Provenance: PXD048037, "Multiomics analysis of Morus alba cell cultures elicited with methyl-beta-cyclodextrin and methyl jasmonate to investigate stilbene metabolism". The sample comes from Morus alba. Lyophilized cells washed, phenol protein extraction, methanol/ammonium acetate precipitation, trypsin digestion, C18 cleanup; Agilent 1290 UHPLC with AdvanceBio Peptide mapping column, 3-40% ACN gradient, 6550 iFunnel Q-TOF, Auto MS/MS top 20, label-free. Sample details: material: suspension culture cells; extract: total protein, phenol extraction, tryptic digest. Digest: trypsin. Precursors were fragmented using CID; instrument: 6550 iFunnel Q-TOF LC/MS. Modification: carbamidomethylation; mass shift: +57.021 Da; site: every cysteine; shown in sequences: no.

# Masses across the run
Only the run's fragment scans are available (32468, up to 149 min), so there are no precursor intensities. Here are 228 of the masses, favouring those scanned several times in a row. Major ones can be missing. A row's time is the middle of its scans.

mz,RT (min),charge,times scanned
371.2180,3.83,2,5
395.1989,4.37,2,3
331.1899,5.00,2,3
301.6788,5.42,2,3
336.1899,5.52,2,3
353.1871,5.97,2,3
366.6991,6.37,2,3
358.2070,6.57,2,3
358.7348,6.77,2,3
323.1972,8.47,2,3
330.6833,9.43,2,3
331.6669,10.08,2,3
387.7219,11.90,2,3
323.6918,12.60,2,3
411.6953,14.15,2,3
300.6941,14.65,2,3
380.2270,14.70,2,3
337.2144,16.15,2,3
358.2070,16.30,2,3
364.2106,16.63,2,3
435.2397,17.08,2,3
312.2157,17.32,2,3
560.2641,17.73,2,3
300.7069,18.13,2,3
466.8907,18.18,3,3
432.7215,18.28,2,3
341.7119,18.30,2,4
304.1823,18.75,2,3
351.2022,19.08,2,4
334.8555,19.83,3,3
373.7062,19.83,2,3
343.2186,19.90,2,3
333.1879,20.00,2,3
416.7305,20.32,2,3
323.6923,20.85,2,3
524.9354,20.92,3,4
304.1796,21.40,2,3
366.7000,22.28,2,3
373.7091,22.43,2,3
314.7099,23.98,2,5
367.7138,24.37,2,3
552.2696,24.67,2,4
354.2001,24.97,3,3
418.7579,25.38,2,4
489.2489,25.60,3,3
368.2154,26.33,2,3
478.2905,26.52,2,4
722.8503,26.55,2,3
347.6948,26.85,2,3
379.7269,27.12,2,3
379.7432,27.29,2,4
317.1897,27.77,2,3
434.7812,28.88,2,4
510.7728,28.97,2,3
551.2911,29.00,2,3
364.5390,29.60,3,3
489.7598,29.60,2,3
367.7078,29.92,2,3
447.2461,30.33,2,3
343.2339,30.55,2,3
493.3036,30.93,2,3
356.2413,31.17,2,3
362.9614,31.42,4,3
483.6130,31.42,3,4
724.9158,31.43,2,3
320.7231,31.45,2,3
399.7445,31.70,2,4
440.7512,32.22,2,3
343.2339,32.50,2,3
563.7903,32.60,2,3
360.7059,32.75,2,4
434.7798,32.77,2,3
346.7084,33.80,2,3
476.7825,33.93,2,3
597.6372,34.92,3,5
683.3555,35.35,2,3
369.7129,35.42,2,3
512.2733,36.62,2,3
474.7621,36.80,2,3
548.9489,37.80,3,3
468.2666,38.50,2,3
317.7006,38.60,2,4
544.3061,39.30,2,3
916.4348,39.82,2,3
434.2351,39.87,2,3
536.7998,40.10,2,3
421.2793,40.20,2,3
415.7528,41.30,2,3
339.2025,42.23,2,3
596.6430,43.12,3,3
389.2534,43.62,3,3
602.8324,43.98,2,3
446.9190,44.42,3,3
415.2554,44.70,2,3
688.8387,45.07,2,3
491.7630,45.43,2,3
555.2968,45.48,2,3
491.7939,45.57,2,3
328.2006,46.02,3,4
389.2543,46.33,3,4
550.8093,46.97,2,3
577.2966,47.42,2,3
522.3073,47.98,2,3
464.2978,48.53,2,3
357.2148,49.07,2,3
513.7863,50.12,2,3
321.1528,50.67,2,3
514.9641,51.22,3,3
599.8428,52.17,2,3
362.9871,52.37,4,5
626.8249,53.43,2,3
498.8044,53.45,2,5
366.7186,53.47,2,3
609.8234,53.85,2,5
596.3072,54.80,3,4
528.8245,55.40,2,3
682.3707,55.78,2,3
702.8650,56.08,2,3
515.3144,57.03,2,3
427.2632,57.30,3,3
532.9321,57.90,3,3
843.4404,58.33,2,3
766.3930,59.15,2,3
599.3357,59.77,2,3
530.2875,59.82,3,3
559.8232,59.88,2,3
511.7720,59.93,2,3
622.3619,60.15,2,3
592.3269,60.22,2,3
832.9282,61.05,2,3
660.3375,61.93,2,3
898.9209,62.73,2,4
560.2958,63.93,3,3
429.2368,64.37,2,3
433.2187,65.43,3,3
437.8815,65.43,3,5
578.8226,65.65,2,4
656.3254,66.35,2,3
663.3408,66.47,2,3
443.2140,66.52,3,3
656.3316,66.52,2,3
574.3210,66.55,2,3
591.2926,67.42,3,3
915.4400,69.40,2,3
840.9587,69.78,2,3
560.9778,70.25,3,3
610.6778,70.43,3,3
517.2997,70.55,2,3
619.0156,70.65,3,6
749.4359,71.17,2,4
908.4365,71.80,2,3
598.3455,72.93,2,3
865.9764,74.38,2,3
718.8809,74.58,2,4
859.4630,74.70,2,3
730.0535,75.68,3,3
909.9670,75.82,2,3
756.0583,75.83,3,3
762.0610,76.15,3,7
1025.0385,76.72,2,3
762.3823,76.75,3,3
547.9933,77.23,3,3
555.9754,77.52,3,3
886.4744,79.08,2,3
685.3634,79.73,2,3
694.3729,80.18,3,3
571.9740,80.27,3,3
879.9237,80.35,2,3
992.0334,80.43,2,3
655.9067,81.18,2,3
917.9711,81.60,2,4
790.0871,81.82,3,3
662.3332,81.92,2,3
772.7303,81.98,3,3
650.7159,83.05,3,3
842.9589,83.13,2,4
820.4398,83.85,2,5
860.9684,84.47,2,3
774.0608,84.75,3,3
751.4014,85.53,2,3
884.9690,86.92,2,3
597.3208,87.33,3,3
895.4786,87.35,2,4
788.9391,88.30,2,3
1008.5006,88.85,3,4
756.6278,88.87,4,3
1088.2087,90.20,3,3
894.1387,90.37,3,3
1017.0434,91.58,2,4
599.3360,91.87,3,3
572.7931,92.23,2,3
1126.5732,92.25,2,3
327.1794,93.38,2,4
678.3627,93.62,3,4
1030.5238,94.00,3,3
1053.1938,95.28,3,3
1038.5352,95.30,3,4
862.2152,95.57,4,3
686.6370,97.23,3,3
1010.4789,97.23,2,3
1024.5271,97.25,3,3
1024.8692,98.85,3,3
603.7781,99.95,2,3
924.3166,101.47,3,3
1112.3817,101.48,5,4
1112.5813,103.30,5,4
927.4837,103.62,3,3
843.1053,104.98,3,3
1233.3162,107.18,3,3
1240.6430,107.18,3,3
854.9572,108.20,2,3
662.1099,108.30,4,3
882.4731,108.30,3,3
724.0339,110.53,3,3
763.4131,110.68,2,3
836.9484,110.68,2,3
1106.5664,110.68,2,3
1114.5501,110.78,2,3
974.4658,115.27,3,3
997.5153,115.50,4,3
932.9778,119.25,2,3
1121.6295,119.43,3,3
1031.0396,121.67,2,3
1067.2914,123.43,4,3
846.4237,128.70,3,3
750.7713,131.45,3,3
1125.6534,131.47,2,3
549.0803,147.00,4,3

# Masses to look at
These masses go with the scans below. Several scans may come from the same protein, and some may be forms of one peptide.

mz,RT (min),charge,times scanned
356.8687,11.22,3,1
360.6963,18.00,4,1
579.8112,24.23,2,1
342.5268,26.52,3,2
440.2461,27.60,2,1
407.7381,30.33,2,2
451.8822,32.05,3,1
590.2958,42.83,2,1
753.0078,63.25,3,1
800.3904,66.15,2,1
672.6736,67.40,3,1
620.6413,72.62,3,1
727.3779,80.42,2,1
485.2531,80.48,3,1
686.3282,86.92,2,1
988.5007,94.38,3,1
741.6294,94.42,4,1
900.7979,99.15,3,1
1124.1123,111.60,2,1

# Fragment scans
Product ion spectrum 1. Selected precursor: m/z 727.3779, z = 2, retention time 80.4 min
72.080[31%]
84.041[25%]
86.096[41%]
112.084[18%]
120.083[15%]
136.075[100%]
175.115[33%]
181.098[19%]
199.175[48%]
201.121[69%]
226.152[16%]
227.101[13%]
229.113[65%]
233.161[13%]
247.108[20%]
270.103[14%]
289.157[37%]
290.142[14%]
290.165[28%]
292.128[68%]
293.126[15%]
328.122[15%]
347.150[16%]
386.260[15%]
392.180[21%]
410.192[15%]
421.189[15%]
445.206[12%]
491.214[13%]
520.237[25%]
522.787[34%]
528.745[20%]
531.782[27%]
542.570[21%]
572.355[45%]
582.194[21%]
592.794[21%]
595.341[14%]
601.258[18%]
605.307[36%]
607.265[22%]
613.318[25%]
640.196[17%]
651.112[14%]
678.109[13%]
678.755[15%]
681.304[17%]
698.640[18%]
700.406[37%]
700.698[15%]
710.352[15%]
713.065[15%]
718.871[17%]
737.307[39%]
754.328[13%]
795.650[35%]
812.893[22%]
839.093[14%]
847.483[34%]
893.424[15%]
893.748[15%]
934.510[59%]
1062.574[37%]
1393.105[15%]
Matches:
1. DLYQSFQGLLNR (near certain)
Fragment ions: 175.115 y1 | 289.157 y2 | 572.355 y5 | 700.406 y6 | 847.483 y7 | 934.510 y8 | 1062.574 y9 | 531.782 y9++ | 613.318 y10++ | 229.113 b2 | 392.180 b3 | 520.237 b4 | 607.265 b5 | 754.328 b6 | 522.787 y9-H2O++ | 737.307 b6-NH3 | 201.121 a2 | 718.871 precursor-NH3++ | 292.128 internal YQ | 86.096 immonium L/I | 120.083 immonium F | 136.075 immonium Y

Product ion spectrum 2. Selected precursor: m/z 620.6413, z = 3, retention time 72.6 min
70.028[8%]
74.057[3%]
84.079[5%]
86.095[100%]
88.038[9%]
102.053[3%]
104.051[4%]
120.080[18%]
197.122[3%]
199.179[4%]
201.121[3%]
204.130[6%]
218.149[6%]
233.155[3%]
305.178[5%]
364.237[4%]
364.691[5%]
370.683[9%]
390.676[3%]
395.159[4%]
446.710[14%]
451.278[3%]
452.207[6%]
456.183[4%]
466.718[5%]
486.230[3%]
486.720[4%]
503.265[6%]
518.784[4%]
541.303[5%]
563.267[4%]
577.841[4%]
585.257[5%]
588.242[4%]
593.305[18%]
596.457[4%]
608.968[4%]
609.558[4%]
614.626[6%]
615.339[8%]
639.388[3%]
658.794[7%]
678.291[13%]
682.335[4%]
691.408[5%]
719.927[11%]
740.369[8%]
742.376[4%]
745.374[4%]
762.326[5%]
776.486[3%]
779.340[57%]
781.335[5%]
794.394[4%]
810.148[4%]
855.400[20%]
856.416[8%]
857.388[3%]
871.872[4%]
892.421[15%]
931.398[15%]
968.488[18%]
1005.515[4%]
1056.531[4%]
Matches:
1. HLNLDFDLITDEETGK (near certain)
Fragment ions: 204.130 y2 | 305.178 y3 | 563.267 y5 | 678.291 y6 | 779.340 y7 | 892.421 y8 | 446.710 y8++ | 1005.515 y9 | 503.265 y9++ | 593.305 b5 | 740.369 b6 | 370.683 b6++ | 855.400 b7 | 968.488 b8 | 857.388 b15++ | 762.326 y7-NH3 | 614.626 precursor-H2O+++ | 86.095 immonium L/I | 88.038 immonium D | 120.080 immonium F

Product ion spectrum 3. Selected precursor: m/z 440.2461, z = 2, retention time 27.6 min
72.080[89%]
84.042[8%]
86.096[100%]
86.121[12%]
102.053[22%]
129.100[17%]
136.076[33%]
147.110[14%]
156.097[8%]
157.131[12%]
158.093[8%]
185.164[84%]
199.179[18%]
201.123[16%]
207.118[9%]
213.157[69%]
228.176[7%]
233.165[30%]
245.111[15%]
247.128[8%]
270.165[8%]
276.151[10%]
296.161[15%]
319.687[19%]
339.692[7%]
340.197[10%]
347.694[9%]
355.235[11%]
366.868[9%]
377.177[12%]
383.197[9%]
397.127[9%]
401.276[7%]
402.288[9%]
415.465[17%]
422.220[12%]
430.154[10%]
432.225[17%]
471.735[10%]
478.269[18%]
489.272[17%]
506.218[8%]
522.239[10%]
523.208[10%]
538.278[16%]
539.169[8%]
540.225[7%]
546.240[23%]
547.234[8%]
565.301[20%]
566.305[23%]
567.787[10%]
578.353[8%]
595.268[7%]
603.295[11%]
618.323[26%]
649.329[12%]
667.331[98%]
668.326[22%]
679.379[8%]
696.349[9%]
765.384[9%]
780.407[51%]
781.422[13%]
Matches:
1. VLEVYEK (very likely)
Fragment ions: 147.110 y1 | 276.151 y2 | 538.278 y4 | 667.331 y5 | 780.407 y6 | 213.157 b2 | 129.100 y1-H2O | 185.164 a2 | 72.080 immonium V | 86.096 immonium L/I | 102.053 immonium E | 136.076 immonium Y

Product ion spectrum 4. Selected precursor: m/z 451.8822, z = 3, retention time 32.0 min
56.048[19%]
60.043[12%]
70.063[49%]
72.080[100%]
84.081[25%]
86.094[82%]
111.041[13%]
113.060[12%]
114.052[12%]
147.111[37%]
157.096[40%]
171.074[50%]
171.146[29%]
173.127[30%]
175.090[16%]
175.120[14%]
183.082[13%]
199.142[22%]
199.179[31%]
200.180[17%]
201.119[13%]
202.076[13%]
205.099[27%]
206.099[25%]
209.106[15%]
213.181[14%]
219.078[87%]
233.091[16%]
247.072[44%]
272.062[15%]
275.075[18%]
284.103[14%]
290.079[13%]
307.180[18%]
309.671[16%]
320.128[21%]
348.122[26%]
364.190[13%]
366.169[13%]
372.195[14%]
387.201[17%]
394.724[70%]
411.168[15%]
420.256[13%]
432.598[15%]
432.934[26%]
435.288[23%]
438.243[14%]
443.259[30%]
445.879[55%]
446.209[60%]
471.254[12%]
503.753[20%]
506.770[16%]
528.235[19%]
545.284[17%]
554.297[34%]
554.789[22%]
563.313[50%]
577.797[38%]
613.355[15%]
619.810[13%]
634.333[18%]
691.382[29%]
Matches:
1. DMTMSPPGPHGVK (near certain)
Fragment ions: 147.111 y1 | 691.382 y7 | 394.724 y8++ | 438.243 y9++ | 503.753 y10++ | 619.810 y12++ | 247.072 b2 | 348.122 b3 | 545.284 y11-H2O++ | 219.078 a2 | 320.128 a3 | 445.879 precursor-H2O+++ | 446.209 precursor-NH3+++ | 60.043 immonium S | 70.063 immonium P | 72.080 immonium V | 84.081 immonium K-NH3

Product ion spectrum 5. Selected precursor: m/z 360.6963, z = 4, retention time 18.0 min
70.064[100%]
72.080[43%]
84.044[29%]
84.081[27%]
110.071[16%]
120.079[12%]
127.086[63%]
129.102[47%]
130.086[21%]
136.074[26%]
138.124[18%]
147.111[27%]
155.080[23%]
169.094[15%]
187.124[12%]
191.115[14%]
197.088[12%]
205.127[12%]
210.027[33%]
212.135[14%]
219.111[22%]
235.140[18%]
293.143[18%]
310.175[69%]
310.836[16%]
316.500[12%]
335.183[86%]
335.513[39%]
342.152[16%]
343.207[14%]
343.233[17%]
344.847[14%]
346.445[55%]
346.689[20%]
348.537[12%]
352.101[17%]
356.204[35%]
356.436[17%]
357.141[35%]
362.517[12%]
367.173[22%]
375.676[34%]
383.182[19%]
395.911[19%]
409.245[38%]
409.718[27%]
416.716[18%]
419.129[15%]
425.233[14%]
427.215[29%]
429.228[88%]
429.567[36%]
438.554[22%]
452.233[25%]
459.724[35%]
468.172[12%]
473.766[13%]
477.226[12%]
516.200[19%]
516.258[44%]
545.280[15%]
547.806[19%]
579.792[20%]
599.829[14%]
Matches:
1. GPSDQHKPAIVYK (near certain)
Fragment ions: 147.111 y1 | 310.175 y2 | 409.245 y3 | 205.127 y3++ | 599.829 y10++ | 429.228 y11+++ | 155.080 b2 | 357.141 b4 | 375.676 b7++ | 459.724 b9++ | 516.258 b10++ | 129.102 y1-H2O | 130.086 y1-NH3 | 293.143 y2-NH3 | 468.172 b5-NH3 | 367.173 b7-NH3++ | 127.086 a2 | 356.436 precursor-NH3++++ | 70.064 immonium P | 72.080 immonium V | 84.044 immonium Q-NH3 | 84.081 immonium K-NH3 | 110.071 immonium H | 136.074 immonium Y

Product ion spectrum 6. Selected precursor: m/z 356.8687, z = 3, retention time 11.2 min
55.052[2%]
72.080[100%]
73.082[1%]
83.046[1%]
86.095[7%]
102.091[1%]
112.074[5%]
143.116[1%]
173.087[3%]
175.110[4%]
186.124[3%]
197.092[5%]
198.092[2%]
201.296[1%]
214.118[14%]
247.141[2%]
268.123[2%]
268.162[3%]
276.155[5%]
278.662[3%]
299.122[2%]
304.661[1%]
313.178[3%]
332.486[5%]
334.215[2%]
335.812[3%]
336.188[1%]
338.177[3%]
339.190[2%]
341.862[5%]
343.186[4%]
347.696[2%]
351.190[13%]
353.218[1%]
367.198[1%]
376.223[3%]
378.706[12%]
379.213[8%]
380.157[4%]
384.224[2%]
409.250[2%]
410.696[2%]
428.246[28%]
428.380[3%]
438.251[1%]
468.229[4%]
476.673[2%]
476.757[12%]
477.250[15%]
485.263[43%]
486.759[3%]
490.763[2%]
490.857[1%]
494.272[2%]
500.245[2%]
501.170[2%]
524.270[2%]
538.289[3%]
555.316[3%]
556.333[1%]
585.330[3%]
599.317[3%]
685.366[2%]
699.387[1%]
Matches:
1. VNVAEQRPR (near certain)
Fragment ions: 556.333 y4 | 685.366 y5 | 343.186 y5++ | 378.706 y6++ | 428.246 y7++ | 485.263 y8++ | 214.118 b2 | 384.224 b4 | 476.757 y8-NH3++ | 197.092 b2-NH3 | 367.198 b4-NH3 | 186.124 a2 | 351.190 precursor-NH3+++ | 72.080 immonium V | 73.082 immonium V isotope

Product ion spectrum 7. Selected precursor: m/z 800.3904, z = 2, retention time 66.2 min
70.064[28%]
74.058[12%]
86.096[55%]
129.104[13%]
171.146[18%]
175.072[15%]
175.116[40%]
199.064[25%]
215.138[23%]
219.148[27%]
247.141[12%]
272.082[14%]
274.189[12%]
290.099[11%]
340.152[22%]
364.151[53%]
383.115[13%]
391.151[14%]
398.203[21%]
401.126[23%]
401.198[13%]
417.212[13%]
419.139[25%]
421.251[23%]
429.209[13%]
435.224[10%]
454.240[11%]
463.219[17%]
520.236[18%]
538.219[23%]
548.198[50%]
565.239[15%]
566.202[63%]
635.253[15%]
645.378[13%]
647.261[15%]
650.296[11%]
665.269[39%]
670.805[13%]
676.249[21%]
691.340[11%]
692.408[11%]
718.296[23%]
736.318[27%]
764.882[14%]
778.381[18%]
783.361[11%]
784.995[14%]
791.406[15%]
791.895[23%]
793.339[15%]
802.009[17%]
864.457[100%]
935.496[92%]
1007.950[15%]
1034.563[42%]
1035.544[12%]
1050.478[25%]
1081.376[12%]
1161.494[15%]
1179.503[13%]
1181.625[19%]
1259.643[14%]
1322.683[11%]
Matches:
1. SDSEFVAGDSLAFVR (near certain)
Fragment ions: 175.116 y1 | 274.189 y2 | 421.251 y3 | 692.408 y6 | 864.457 y8 | 935.496 y9 | 1034.563 y10 | 1181.625 y11 | 290.099 b3 | 419.139 b4 | 566.202 b5 | 665.269 b6 | 736.318 b7 | 793.339 b8 | 1179.503 b12 | 401.126 b4-H2O | 548.198 b5-H2O | 647.261 b6-H2O | 718.296 b7-H2O | 1161.494 b12-H2O | 175.072 a2 | 364.151 internal SEF | 463.219 internal SEFV | 86.096 immonium L/I

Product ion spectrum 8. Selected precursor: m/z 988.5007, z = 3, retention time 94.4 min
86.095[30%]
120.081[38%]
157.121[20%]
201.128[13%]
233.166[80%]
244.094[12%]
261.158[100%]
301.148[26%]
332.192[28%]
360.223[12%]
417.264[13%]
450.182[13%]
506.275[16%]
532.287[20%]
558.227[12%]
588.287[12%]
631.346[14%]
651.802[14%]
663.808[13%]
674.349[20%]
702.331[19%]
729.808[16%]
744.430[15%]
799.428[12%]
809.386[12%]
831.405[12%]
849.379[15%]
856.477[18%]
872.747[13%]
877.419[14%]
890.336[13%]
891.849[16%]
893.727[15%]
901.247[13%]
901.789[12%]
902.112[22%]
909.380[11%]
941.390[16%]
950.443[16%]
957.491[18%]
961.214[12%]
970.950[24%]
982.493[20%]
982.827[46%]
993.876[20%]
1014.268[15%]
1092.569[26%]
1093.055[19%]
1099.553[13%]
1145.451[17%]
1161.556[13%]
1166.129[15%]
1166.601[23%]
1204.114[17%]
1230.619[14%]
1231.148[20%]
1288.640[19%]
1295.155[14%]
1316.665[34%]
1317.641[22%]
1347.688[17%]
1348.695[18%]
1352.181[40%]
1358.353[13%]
Matches:
1. FLAGDEFSLADLSHLPNTQYLVTAANR (very likely)
Fragment ions: 532.287 y5 | 631.346 y6 | 744.430 y7 | 1347.688 y12 | 674.349 y12++ | 799.428 y14++ | 1092.569 y20++ | 1166.129 y21++ | 1230.619 y22++ | 1316.665 y24++ | 1352.181 y25++ | 261.158 b2 | 332.192 b3 | 849.379 b8-H2O | 233.166 a2 | 982.493 precursor-H2O+++ | 982.827 precursor-NH3+++ | 86.095 immonium L/I | 120.081 immonium F | 1348.695 y12 isotope

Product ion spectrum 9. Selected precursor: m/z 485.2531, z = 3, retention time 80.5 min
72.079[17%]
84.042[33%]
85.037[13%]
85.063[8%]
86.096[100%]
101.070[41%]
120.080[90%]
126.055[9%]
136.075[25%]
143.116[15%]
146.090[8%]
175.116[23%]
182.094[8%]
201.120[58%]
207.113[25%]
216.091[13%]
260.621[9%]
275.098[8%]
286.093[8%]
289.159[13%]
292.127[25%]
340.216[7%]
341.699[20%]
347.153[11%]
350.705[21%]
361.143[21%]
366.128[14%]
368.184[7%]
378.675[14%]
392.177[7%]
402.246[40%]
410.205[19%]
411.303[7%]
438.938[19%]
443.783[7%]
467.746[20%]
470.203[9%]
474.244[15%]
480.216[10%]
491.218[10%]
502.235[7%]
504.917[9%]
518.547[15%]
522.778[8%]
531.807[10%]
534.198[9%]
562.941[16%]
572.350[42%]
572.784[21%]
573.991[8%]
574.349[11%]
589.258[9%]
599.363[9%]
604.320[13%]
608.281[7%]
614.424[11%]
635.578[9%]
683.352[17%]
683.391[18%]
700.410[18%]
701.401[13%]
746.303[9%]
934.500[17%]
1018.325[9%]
The same neutral mass as scan 1, in a different charge state and at about the same time. The peaks in common include that scan's b3, y1, y2, y5, y6 and y8.
Matches:
1. DLYQSFQGLLNR (near certain)
Fragment ions: 175.116 y1 | 289.159 y2 | 402.246 y3 | 572.350 y5 | 700.410 y6 | 350.705 y6++ | 934.500 y8 | 467.746 y8++ | 392.177 b3 | 683.391 y6-NH3 | 522.778 y9-H2O++ | 604.320 y10-H2O++ | 502.235 b4-H2O | 589.258 b5-H2O | 201.120 a2 | 292.127 internal YQ | 491.218 internal QSFQ | 86.096 immonium L/I | 101.070 immonium Q | 120.080 immonium F | 136.075 immonium Y

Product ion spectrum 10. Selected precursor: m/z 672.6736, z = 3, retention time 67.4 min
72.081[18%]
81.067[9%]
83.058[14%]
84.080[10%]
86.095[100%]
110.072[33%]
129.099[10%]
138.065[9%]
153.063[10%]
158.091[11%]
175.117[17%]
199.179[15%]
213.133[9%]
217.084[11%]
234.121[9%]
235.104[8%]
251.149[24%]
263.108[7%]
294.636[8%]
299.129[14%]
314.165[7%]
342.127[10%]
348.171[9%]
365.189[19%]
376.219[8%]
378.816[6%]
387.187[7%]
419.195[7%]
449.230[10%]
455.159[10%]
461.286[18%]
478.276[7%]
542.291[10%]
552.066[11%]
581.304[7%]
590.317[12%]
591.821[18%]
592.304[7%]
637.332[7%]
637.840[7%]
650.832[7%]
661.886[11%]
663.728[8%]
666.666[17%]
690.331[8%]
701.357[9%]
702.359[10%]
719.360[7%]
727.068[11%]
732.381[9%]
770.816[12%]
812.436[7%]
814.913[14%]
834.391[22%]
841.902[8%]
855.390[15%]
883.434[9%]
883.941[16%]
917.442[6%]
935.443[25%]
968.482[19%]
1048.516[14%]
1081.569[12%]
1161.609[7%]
Relative to scan 2, this peptide measures about 156.10 Da heavier. The peaks in common include that scan's b7 and b8. Moved by the same mass: scan 2's y3 to 461.286 (y4 here), y5 to 719.360 (y6 here), y6 to 834.391 (y7 here), y7 to 935.443 (y8 here), y8 to 1048.516 (y9 here).
Matches:
1. HLNLDFDLITDEETGKR (near certain)
Fragment ions: 175.117 y1 | 461.286 y4 | 590.317 y5 | 719.360 y6 | 834.391 y7 | 935.443 y8 | 1048.516 y9 | 1161.609 y10 | 581.304 y10++ | 883.434 y15++ | 251.149 b2 | 365.189 b3 | 478.276 b4 | 855.390 b7 | 968.482 b8 | 1081.569 b9 | 591.821 b10++ | 158.091 y1-NH3 | 701.357 y6-H2O | 917.442 y8-H2O | 348.171 b3-NH3 | 419.195 b7-H2O++ | 666.666 precursor-H2O+++ | 84.080 immonium K-NH3 | 86.095 immonium L/I | 110.072 immonium H | 883.941 y15++ isotope

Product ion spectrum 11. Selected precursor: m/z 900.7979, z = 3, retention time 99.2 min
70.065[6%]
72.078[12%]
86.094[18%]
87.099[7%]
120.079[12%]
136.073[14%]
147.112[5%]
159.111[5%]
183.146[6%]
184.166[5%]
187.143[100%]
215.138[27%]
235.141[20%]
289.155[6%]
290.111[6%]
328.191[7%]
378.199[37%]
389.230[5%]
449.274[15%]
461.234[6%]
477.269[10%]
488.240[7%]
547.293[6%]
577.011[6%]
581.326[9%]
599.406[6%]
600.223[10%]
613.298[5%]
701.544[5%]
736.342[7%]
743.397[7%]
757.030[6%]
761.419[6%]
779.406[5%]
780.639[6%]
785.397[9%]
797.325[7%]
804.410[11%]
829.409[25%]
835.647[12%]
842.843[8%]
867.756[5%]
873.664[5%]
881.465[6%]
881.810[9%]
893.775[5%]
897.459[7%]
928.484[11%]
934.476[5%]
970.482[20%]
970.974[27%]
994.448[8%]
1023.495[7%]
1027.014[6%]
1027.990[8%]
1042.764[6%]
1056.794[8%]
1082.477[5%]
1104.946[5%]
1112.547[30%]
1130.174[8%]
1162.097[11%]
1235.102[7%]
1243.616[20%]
Matches:
1. TIYVGNLPSDIREWEIEDLFYK (very likely)
Fragment ions: 147.112 y1 | 970.482 y15++ | 1027.014 y16++ | 1112.547 y18++ | 1162.097 y19++ | 1243.616 y20++ | 829.409 y20+++ | 215.138 b2 | 378.199 b3 | 477.269 b4 | 761.419 b7 | 613.298 y9-NH3++ | 1235.102 y20-NH3++ | 743.397 b7-H2O | 928.484 b9-NH3 | 187.143 a2 | 449.274 a4 | 70.065 immonium P | 72.078 immonium V | 86.094 immonium L/I | 120.079 immonium F | 136.073 immonium Y

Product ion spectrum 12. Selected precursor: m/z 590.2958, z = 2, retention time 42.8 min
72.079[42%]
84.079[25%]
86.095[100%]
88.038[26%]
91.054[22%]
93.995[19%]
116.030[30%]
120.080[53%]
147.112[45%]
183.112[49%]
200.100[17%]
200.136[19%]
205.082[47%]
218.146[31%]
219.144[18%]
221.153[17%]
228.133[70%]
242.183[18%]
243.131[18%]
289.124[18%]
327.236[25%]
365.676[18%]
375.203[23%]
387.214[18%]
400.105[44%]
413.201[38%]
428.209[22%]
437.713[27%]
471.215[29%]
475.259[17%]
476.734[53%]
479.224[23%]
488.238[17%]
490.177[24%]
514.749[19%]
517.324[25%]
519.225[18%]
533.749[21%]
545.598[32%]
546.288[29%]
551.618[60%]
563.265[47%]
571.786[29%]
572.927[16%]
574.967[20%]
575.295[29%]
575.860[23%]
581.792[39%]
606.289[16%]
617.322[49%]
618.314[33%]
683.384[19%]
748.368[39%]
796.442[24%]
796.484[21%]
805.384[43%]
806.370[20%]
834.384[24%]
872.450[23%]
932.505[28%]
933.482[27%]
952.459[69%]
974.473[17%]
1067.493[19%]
Matches:
1. LNFGMAAEQAK (near certain)
Fragment ions: 147.112 y1 | 218.146 y2 | 475.259 y4 | 546.288 y5 | 617.322 y6 | 748.368 y7 | 805.384 y8 | 952.459 y9 | 476.734 y9++ | 533.749 y10++ | 228.133 b2 | 375.203 b3 | 563.265 b5 | 834.384 b8 | 365.676 y7-H2O++ | 200.136 a2 | 581.792 precursor-NH3++ | 86.095 immonium L/I | 120.080 immonium F

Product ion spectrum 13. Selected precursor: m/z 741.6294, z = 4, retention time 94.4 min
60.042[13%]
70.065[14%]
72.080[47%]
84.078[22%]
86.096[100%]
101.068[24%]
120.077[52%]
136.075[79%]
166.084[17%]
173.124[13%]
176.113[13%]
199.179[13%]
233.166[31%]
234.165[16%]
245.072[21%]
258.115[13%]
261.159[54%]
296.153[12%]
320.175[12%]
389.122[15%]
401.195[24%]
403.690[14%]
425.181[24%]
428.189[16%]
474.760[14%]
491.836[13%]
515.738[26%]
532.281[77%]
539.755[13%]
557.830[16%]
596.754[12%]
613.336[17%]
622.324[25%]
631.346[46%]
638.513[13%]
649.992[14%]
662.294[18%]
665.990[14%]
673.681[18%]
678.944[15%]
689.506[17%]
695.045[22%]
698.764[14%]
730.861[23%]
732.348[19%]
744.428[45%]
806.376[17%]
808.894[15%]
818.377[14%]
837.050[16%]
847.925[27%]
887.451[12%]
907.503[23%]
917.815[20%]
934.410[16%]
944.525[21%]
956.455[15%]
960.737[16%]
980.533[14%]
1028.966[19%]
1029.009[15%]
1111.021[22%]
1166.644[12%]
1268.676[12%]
The same neutral mass as scan 8, in a different charge state and at about the same time. Recurring here: scan 8's b2, y5, y6 and y7.
Matches:
1. FLAGDEFSLADLSHLPNTQYLVTAANR (toss-up)
Fragment ions: 532.281 y5 | 631.346 y6 | 744.428 y7 | 907.503 y8 | 261.159 b2 | 808.894 b15++ | 1029.009 b19++ | 613.336 y6-H2O | 956.455 b18-NH3++ | 233.166 a2 | 70.065 immonium P | 72.080 immonium V | 86.096 immonium L/I | 136.075 immonium Y

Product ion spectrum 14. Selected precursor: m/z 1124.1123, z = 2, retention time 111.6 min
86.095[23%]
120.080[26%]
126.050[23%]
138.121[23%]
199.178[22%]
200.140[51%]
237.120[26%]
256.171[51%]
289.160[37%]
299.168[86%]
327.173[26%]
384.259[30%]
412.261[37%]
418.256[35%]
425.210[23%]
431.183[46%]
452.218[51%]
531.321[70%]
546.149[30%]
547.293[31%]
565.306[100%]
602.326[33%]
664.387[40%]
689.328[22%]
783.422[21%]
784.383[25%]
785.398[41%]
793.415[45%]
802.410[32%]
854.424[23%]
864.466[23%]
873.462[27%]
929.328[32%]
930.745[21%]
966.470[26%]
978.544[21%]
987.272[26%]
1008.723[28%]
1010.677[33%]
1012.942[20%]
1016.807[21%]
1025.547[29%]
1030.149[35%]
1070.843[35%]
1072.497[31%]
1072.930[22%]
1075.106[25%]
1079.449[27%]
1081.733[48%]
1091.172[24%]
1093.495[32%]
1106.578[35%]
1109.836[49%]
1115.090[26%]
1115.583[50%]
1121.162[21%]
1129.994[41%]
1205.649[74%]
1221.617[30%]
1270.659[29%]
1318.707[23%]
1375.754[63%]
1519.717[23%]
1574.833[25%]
Matches:
1. LANLFNQAGIVEIAEVIYNR (near certain)
Fragment ions: 289.160 y2 | 452.218 y3 | 565.306 y4 | 664.387 y5 | 793.415 y6 | 864.466 y7 | 1106.578 y9 | 1205.649 y10 | 1318.707 y11 | 1375.754 y12 | 1574.833 y14 | 299.168 b3 | 412.261 b4 | 1270.659 b12 | 547.293 y4-H2O | 783.422 b7-H2O | 784.383 b7-NH3 | 1025.547 b10-NH3 | 384.259 a4 | 1115.090 precursor-H2O++ | 1115.583 precursor-NH3++ | 86.095 immonium L/I | 120.080 immonium F

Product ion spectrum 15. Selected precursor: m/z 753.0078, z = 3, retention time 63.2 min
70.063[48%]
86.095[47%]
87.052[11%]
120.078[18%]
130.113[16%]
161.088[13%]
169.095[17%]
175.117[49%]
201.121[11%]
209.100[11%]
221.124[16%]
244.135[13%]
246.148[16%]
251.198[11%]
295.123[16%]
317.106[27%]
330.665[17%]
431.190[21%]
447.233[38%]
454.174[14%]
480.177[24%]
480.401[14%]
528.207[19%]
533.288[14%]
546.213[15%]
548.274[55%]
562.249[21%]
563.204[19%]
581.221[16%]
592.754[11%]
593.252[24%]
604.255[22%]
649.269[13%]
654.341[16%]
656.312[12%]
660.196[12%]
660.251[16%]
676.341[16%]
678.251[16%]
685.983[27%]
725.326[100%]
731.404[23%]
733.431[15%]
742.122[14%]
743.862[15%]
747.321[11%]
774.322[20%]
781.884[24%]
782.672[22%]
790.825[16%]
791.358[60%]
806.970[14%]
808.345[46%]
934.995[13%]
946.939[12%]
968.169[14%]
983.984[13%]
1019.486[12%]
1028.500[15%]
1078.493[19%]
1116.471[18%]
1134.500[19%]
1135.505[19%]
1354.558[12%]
Matches:
1. SDNYTNIPAFDDLDQTSNAR (near certain)
Fragment ions: 175.117 y1 | 447.233 y4 | 548.274 y5 | 676.341 y6 | 791.358 y7 | 1019.486 y9 | 1134.500 y10 | 725.326 y13++ | 781.884 y14++ | 317.106 b3 | 480.177 b4 | 581.221 b5 | 808.345 b7 | 1116.471 y10-H2O | 563.204 b5-H2O | 747.321 precursor-NH3+++ | 431.190 internal PAFD | 70.063 immonium P | 86.095 immonium L/I | 120.078 immonium F | 1135.505 y10 isotope

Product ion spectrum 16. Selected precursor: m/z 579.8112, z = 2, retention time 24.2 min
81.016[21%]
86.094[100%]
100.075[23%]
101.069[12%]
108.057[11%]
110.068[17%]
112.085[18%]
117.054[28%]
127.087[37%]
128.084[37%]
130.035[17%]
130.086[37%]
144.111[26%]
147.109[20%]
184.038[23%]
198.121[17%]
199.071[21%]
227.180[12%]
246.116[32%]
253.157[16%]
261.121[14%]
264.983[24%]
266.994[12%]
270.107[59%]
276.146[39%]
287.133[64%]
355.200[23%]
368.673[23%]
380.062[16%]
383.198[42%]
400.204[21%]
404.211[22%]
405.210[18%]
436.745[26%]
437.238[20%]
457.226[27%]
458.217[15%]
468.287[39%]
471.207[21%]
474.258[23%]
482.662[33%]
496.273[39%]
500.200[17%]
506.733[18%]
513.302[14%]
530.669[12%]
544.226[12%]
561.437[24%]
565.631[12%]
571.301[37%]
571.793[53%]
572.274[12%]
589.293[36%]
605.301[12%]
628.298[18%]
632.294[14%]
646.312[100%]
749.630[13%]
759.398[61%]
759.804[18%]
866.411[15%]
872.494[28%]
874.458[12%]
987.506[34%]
Matches:
1. K[Carbamyl]DLIGNAQEK (likely)
2. [Carbamyl]-KDLIGNAQEK (long shot)
The fragments leave the site open.
Fragment ions for the first candidate: 404.211 y3 | 589.293 y5 | 646.312 y6 | 759.398 y7 | 872.494 y8 | 436.745 y8++ | 987.506 y9 | 287.133 b2 | 513.302 b4 | 130.086 y1-NH3 | 458.217 y4-NH3 | 572.274 y5-NH3 | 628.298 y6-H2O | 270.107 b2-NH3 | 383.198 b3-NH3 | 496.273 b4-NH3 | 144.111 a1 | 571.301 precursor-NH3++ | 86.094 immonium L/I

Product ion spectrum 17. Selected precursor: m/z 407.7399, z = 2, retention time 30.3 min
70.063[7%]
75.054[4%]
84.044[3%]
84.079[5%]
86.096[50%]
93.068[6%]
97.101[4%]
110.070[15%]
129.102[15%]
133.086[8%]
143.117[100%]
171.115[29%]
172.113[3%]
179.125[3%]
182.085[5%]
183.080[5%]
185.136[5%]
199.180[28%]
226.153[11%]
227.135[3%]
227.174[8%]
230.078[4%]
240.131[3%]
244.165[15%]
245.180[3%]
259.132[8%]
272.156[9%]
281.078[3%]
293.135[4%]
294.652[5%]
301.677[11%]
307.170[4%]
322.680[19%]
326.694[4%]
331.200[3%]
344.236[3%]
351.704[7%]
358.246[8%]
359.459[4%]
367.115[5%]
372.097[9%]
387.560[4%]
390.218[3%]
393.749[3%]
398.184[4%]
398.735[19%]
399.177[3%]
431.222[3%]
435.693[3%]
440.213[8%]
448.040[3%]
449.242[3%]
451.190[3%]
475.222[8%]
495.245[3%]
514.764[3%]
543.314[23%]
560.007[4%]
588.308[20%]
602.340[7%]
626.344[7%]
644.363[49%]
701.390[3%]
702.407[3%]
Matches:
1. GITGEIPK (likely)
Fragment ions: 244.165 y2 | 543.314 y5 | 644.363 y6 | 322.680 y6++ | 171.115 b2 | 272.156 b3 | 129.102 y1-H2O | 226.153 y2-H2O | 227.135 y2-NH3 | 626.344 y6-H2O | 440.213 b5-H2O | 143.117 a2 | 398.735 precursor-H2O++ | 70.063 immonium P | 84.044 immonium E-H2O | 84.079 immonium K-NH3 | 86.096 immonium L/I

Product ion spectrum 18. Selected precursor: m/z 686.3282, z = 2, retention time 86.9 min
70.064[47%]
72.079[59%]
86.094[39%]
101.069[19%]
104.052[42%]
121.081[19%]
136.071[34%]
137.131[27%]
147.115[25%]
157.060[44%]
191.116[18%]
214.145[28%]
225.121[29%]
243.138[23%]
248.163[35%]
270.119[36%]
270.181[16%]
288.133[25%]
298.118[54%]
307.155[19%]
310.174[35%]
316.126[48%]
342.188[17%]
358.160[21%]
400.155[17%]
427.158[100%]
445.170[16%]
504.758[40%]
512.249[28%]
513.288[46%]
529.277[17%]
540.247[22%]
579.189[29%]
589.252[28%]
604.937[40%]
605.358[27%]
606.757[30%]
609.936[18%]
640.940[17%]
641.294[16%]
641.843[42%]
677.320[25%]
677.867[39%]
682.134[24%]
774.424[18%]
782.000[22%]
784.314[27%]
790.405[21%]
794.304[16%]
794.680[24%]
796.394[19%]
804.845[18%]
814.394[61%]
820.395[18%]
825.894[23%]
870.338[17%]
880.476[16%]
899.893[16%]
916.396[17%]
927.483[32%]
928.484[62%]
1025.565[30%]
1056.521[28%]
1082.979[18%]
Matches:
1. EWEIEDLFYK (near certain)
Fragment ions: 147.115 y1 | 310.174 y2 | 814.394 y6 | 927.483 y7 | 1056.521 y8 | 316.126 b2 | 445.170 b3 | 796.394 y6-H2O | 298.118 b2-H2O | 427.158 b3-H2O | 540.247 b4-H2O | 784.314 b6-H2O | 288.133 a2 | 677.320 precursor-H2O++ | 358.160 internal IED | 86.094 immonium L/I

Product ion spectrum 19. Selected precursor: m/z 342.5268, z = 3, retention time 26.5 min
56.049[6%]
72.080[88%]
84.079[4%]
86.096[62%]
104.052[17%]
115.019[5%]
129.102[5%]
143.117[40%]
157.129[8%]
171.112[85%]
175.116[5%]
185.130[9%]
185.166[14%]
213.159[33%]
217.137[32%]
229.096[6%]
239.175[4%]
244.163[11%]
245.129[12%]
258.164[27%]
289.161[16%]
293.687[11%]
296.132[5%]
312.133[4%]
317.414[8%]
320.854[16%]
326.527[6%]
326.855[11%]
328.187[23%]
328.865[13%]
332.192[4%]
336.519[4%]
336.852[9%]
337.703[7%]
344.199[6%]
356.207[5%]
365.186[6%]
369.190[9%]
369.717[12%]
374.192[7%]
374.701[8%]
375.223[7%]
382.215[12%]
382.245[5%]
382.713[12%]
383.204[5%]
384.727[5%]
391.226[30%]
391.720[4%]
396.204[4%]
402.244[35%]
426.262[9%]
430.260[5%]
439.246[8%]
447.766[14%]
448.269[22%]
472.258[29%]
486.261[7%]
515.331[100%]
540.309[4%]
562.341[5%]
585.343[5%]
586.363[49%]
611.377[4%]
Matches: no peptide assigned

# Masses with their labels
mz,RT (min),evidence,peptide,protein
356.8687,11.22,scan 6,VNVAEQRPR,31 kDa ribonucleoprotein (W9SGL6)
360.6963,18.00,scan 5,GPSDQHKPAIVYK,Acid phosphatase 1 (W9S6E0)
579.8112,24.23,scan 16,K[Carbamyl]DLIGNAQEK (site uncertain),Phosphoserine aminotransferase (W9SMR2)
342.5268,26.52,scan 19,no label,-
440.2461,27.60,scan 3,VLEVYEK,glutathione transferase (W9RF77)
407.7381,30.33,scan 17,GITGEIPK (uncertain),"DNA-damage-repair/toleration protein (W9R010), if the peptide is right"
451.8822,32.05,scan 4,DMTMSPPGPHGVK,Aconitate hydratase (W9T0N0)
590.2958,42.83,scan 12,LNFGMAAEQAK,"Putative 3,4-dihydroxy-2-butanone kinase (W9R970)"
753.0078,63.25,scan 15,SDNYTNIPAFDDLDQTSNAR,Phosphoserine aminotransferase (W9SMR2)
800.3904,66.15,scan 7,SDSEFVAGDSLAFVR,Acid phosphatase 1 (W9S6E0)
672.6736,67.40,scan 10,HLNLDFDLITDEETGKR,60S ribosomal protein L9 (W9SMP3)
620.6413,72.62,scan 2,HLNLDFDLITDEETGK,60S ribosomal protein L9 (W9SMP3)
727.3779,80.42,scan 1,DLYQSFQGLLNR,At4g15545-like C-terminal domain-containing protein (W9REQ7)
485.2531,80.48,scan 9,DLYQSFQGLLNR,At4g15545-like C-terminal domain-containing protein (W9REQ7)
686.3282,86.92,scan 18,EWEIEDLFYK,Serine/arginine-rich splicing factor 1 (W9RYT8)
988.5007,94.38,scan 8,FLAGDEFSLADLSHLPNTQYLVTAANR,glutathione transferase (W9RF77)
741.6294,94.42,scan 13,FLAGDEFSLADLSHLPNTQYLVTAANR (uncertain),"glutathione transferase (W9RF77), if the peptide is right"
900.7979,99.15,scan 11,TIYVGNLPSDIREWEIEDLFYK,Serine/arginine-rich splicing factor 1 (W9RYT8)
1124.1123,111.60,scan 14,LANLFNQAGIVEIAEVIYNR,31 kDa ribonucleoprotein (W9SGL6)

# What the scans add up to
- Scans 2 and 10: 2 peptides of 60S ribosomal protein L9 (L484_000672, W9SMP3, Morus notabilis). These scans cover residues 40-56 of its 194 residues.
- Scans 3 and 8: 2 peptides of glutathione transferase (L484_011651, W9RF77, Morus notabilis). These scans cover residues 146-152 and 159-185 of its 218 residues. Scan 13 may belong here too.
- Scans 5 and 7: 2 peptides of Acid phosphatase 1 (L484_006982, W9S6E0, Morus notabilis). These scans cover residues 84-98 and 202-214 of its 259 residues.
- Scans 6 and 14: 2 peptides of 31 kDa ribonucleoprotein (L484_017695, W9SGL6, Morus notabilis). These scans cover residues 149-168 and 298-306 of its 343 residues.
- Scans 11 and 18: 2 peptides of Serine/arginine-rich splicing factor 1 (L484_003257, W9RYT8, Morus notabilis). These scans cover residues 8-29 of its 188 residues.
- Scans 15 and 16: 2 peptides of Phosphoserine aminotransferase (L484_026578, W9SMR2, Morus notabilis). These scans cover residues 185-204 and 271-280 of its 422 residues.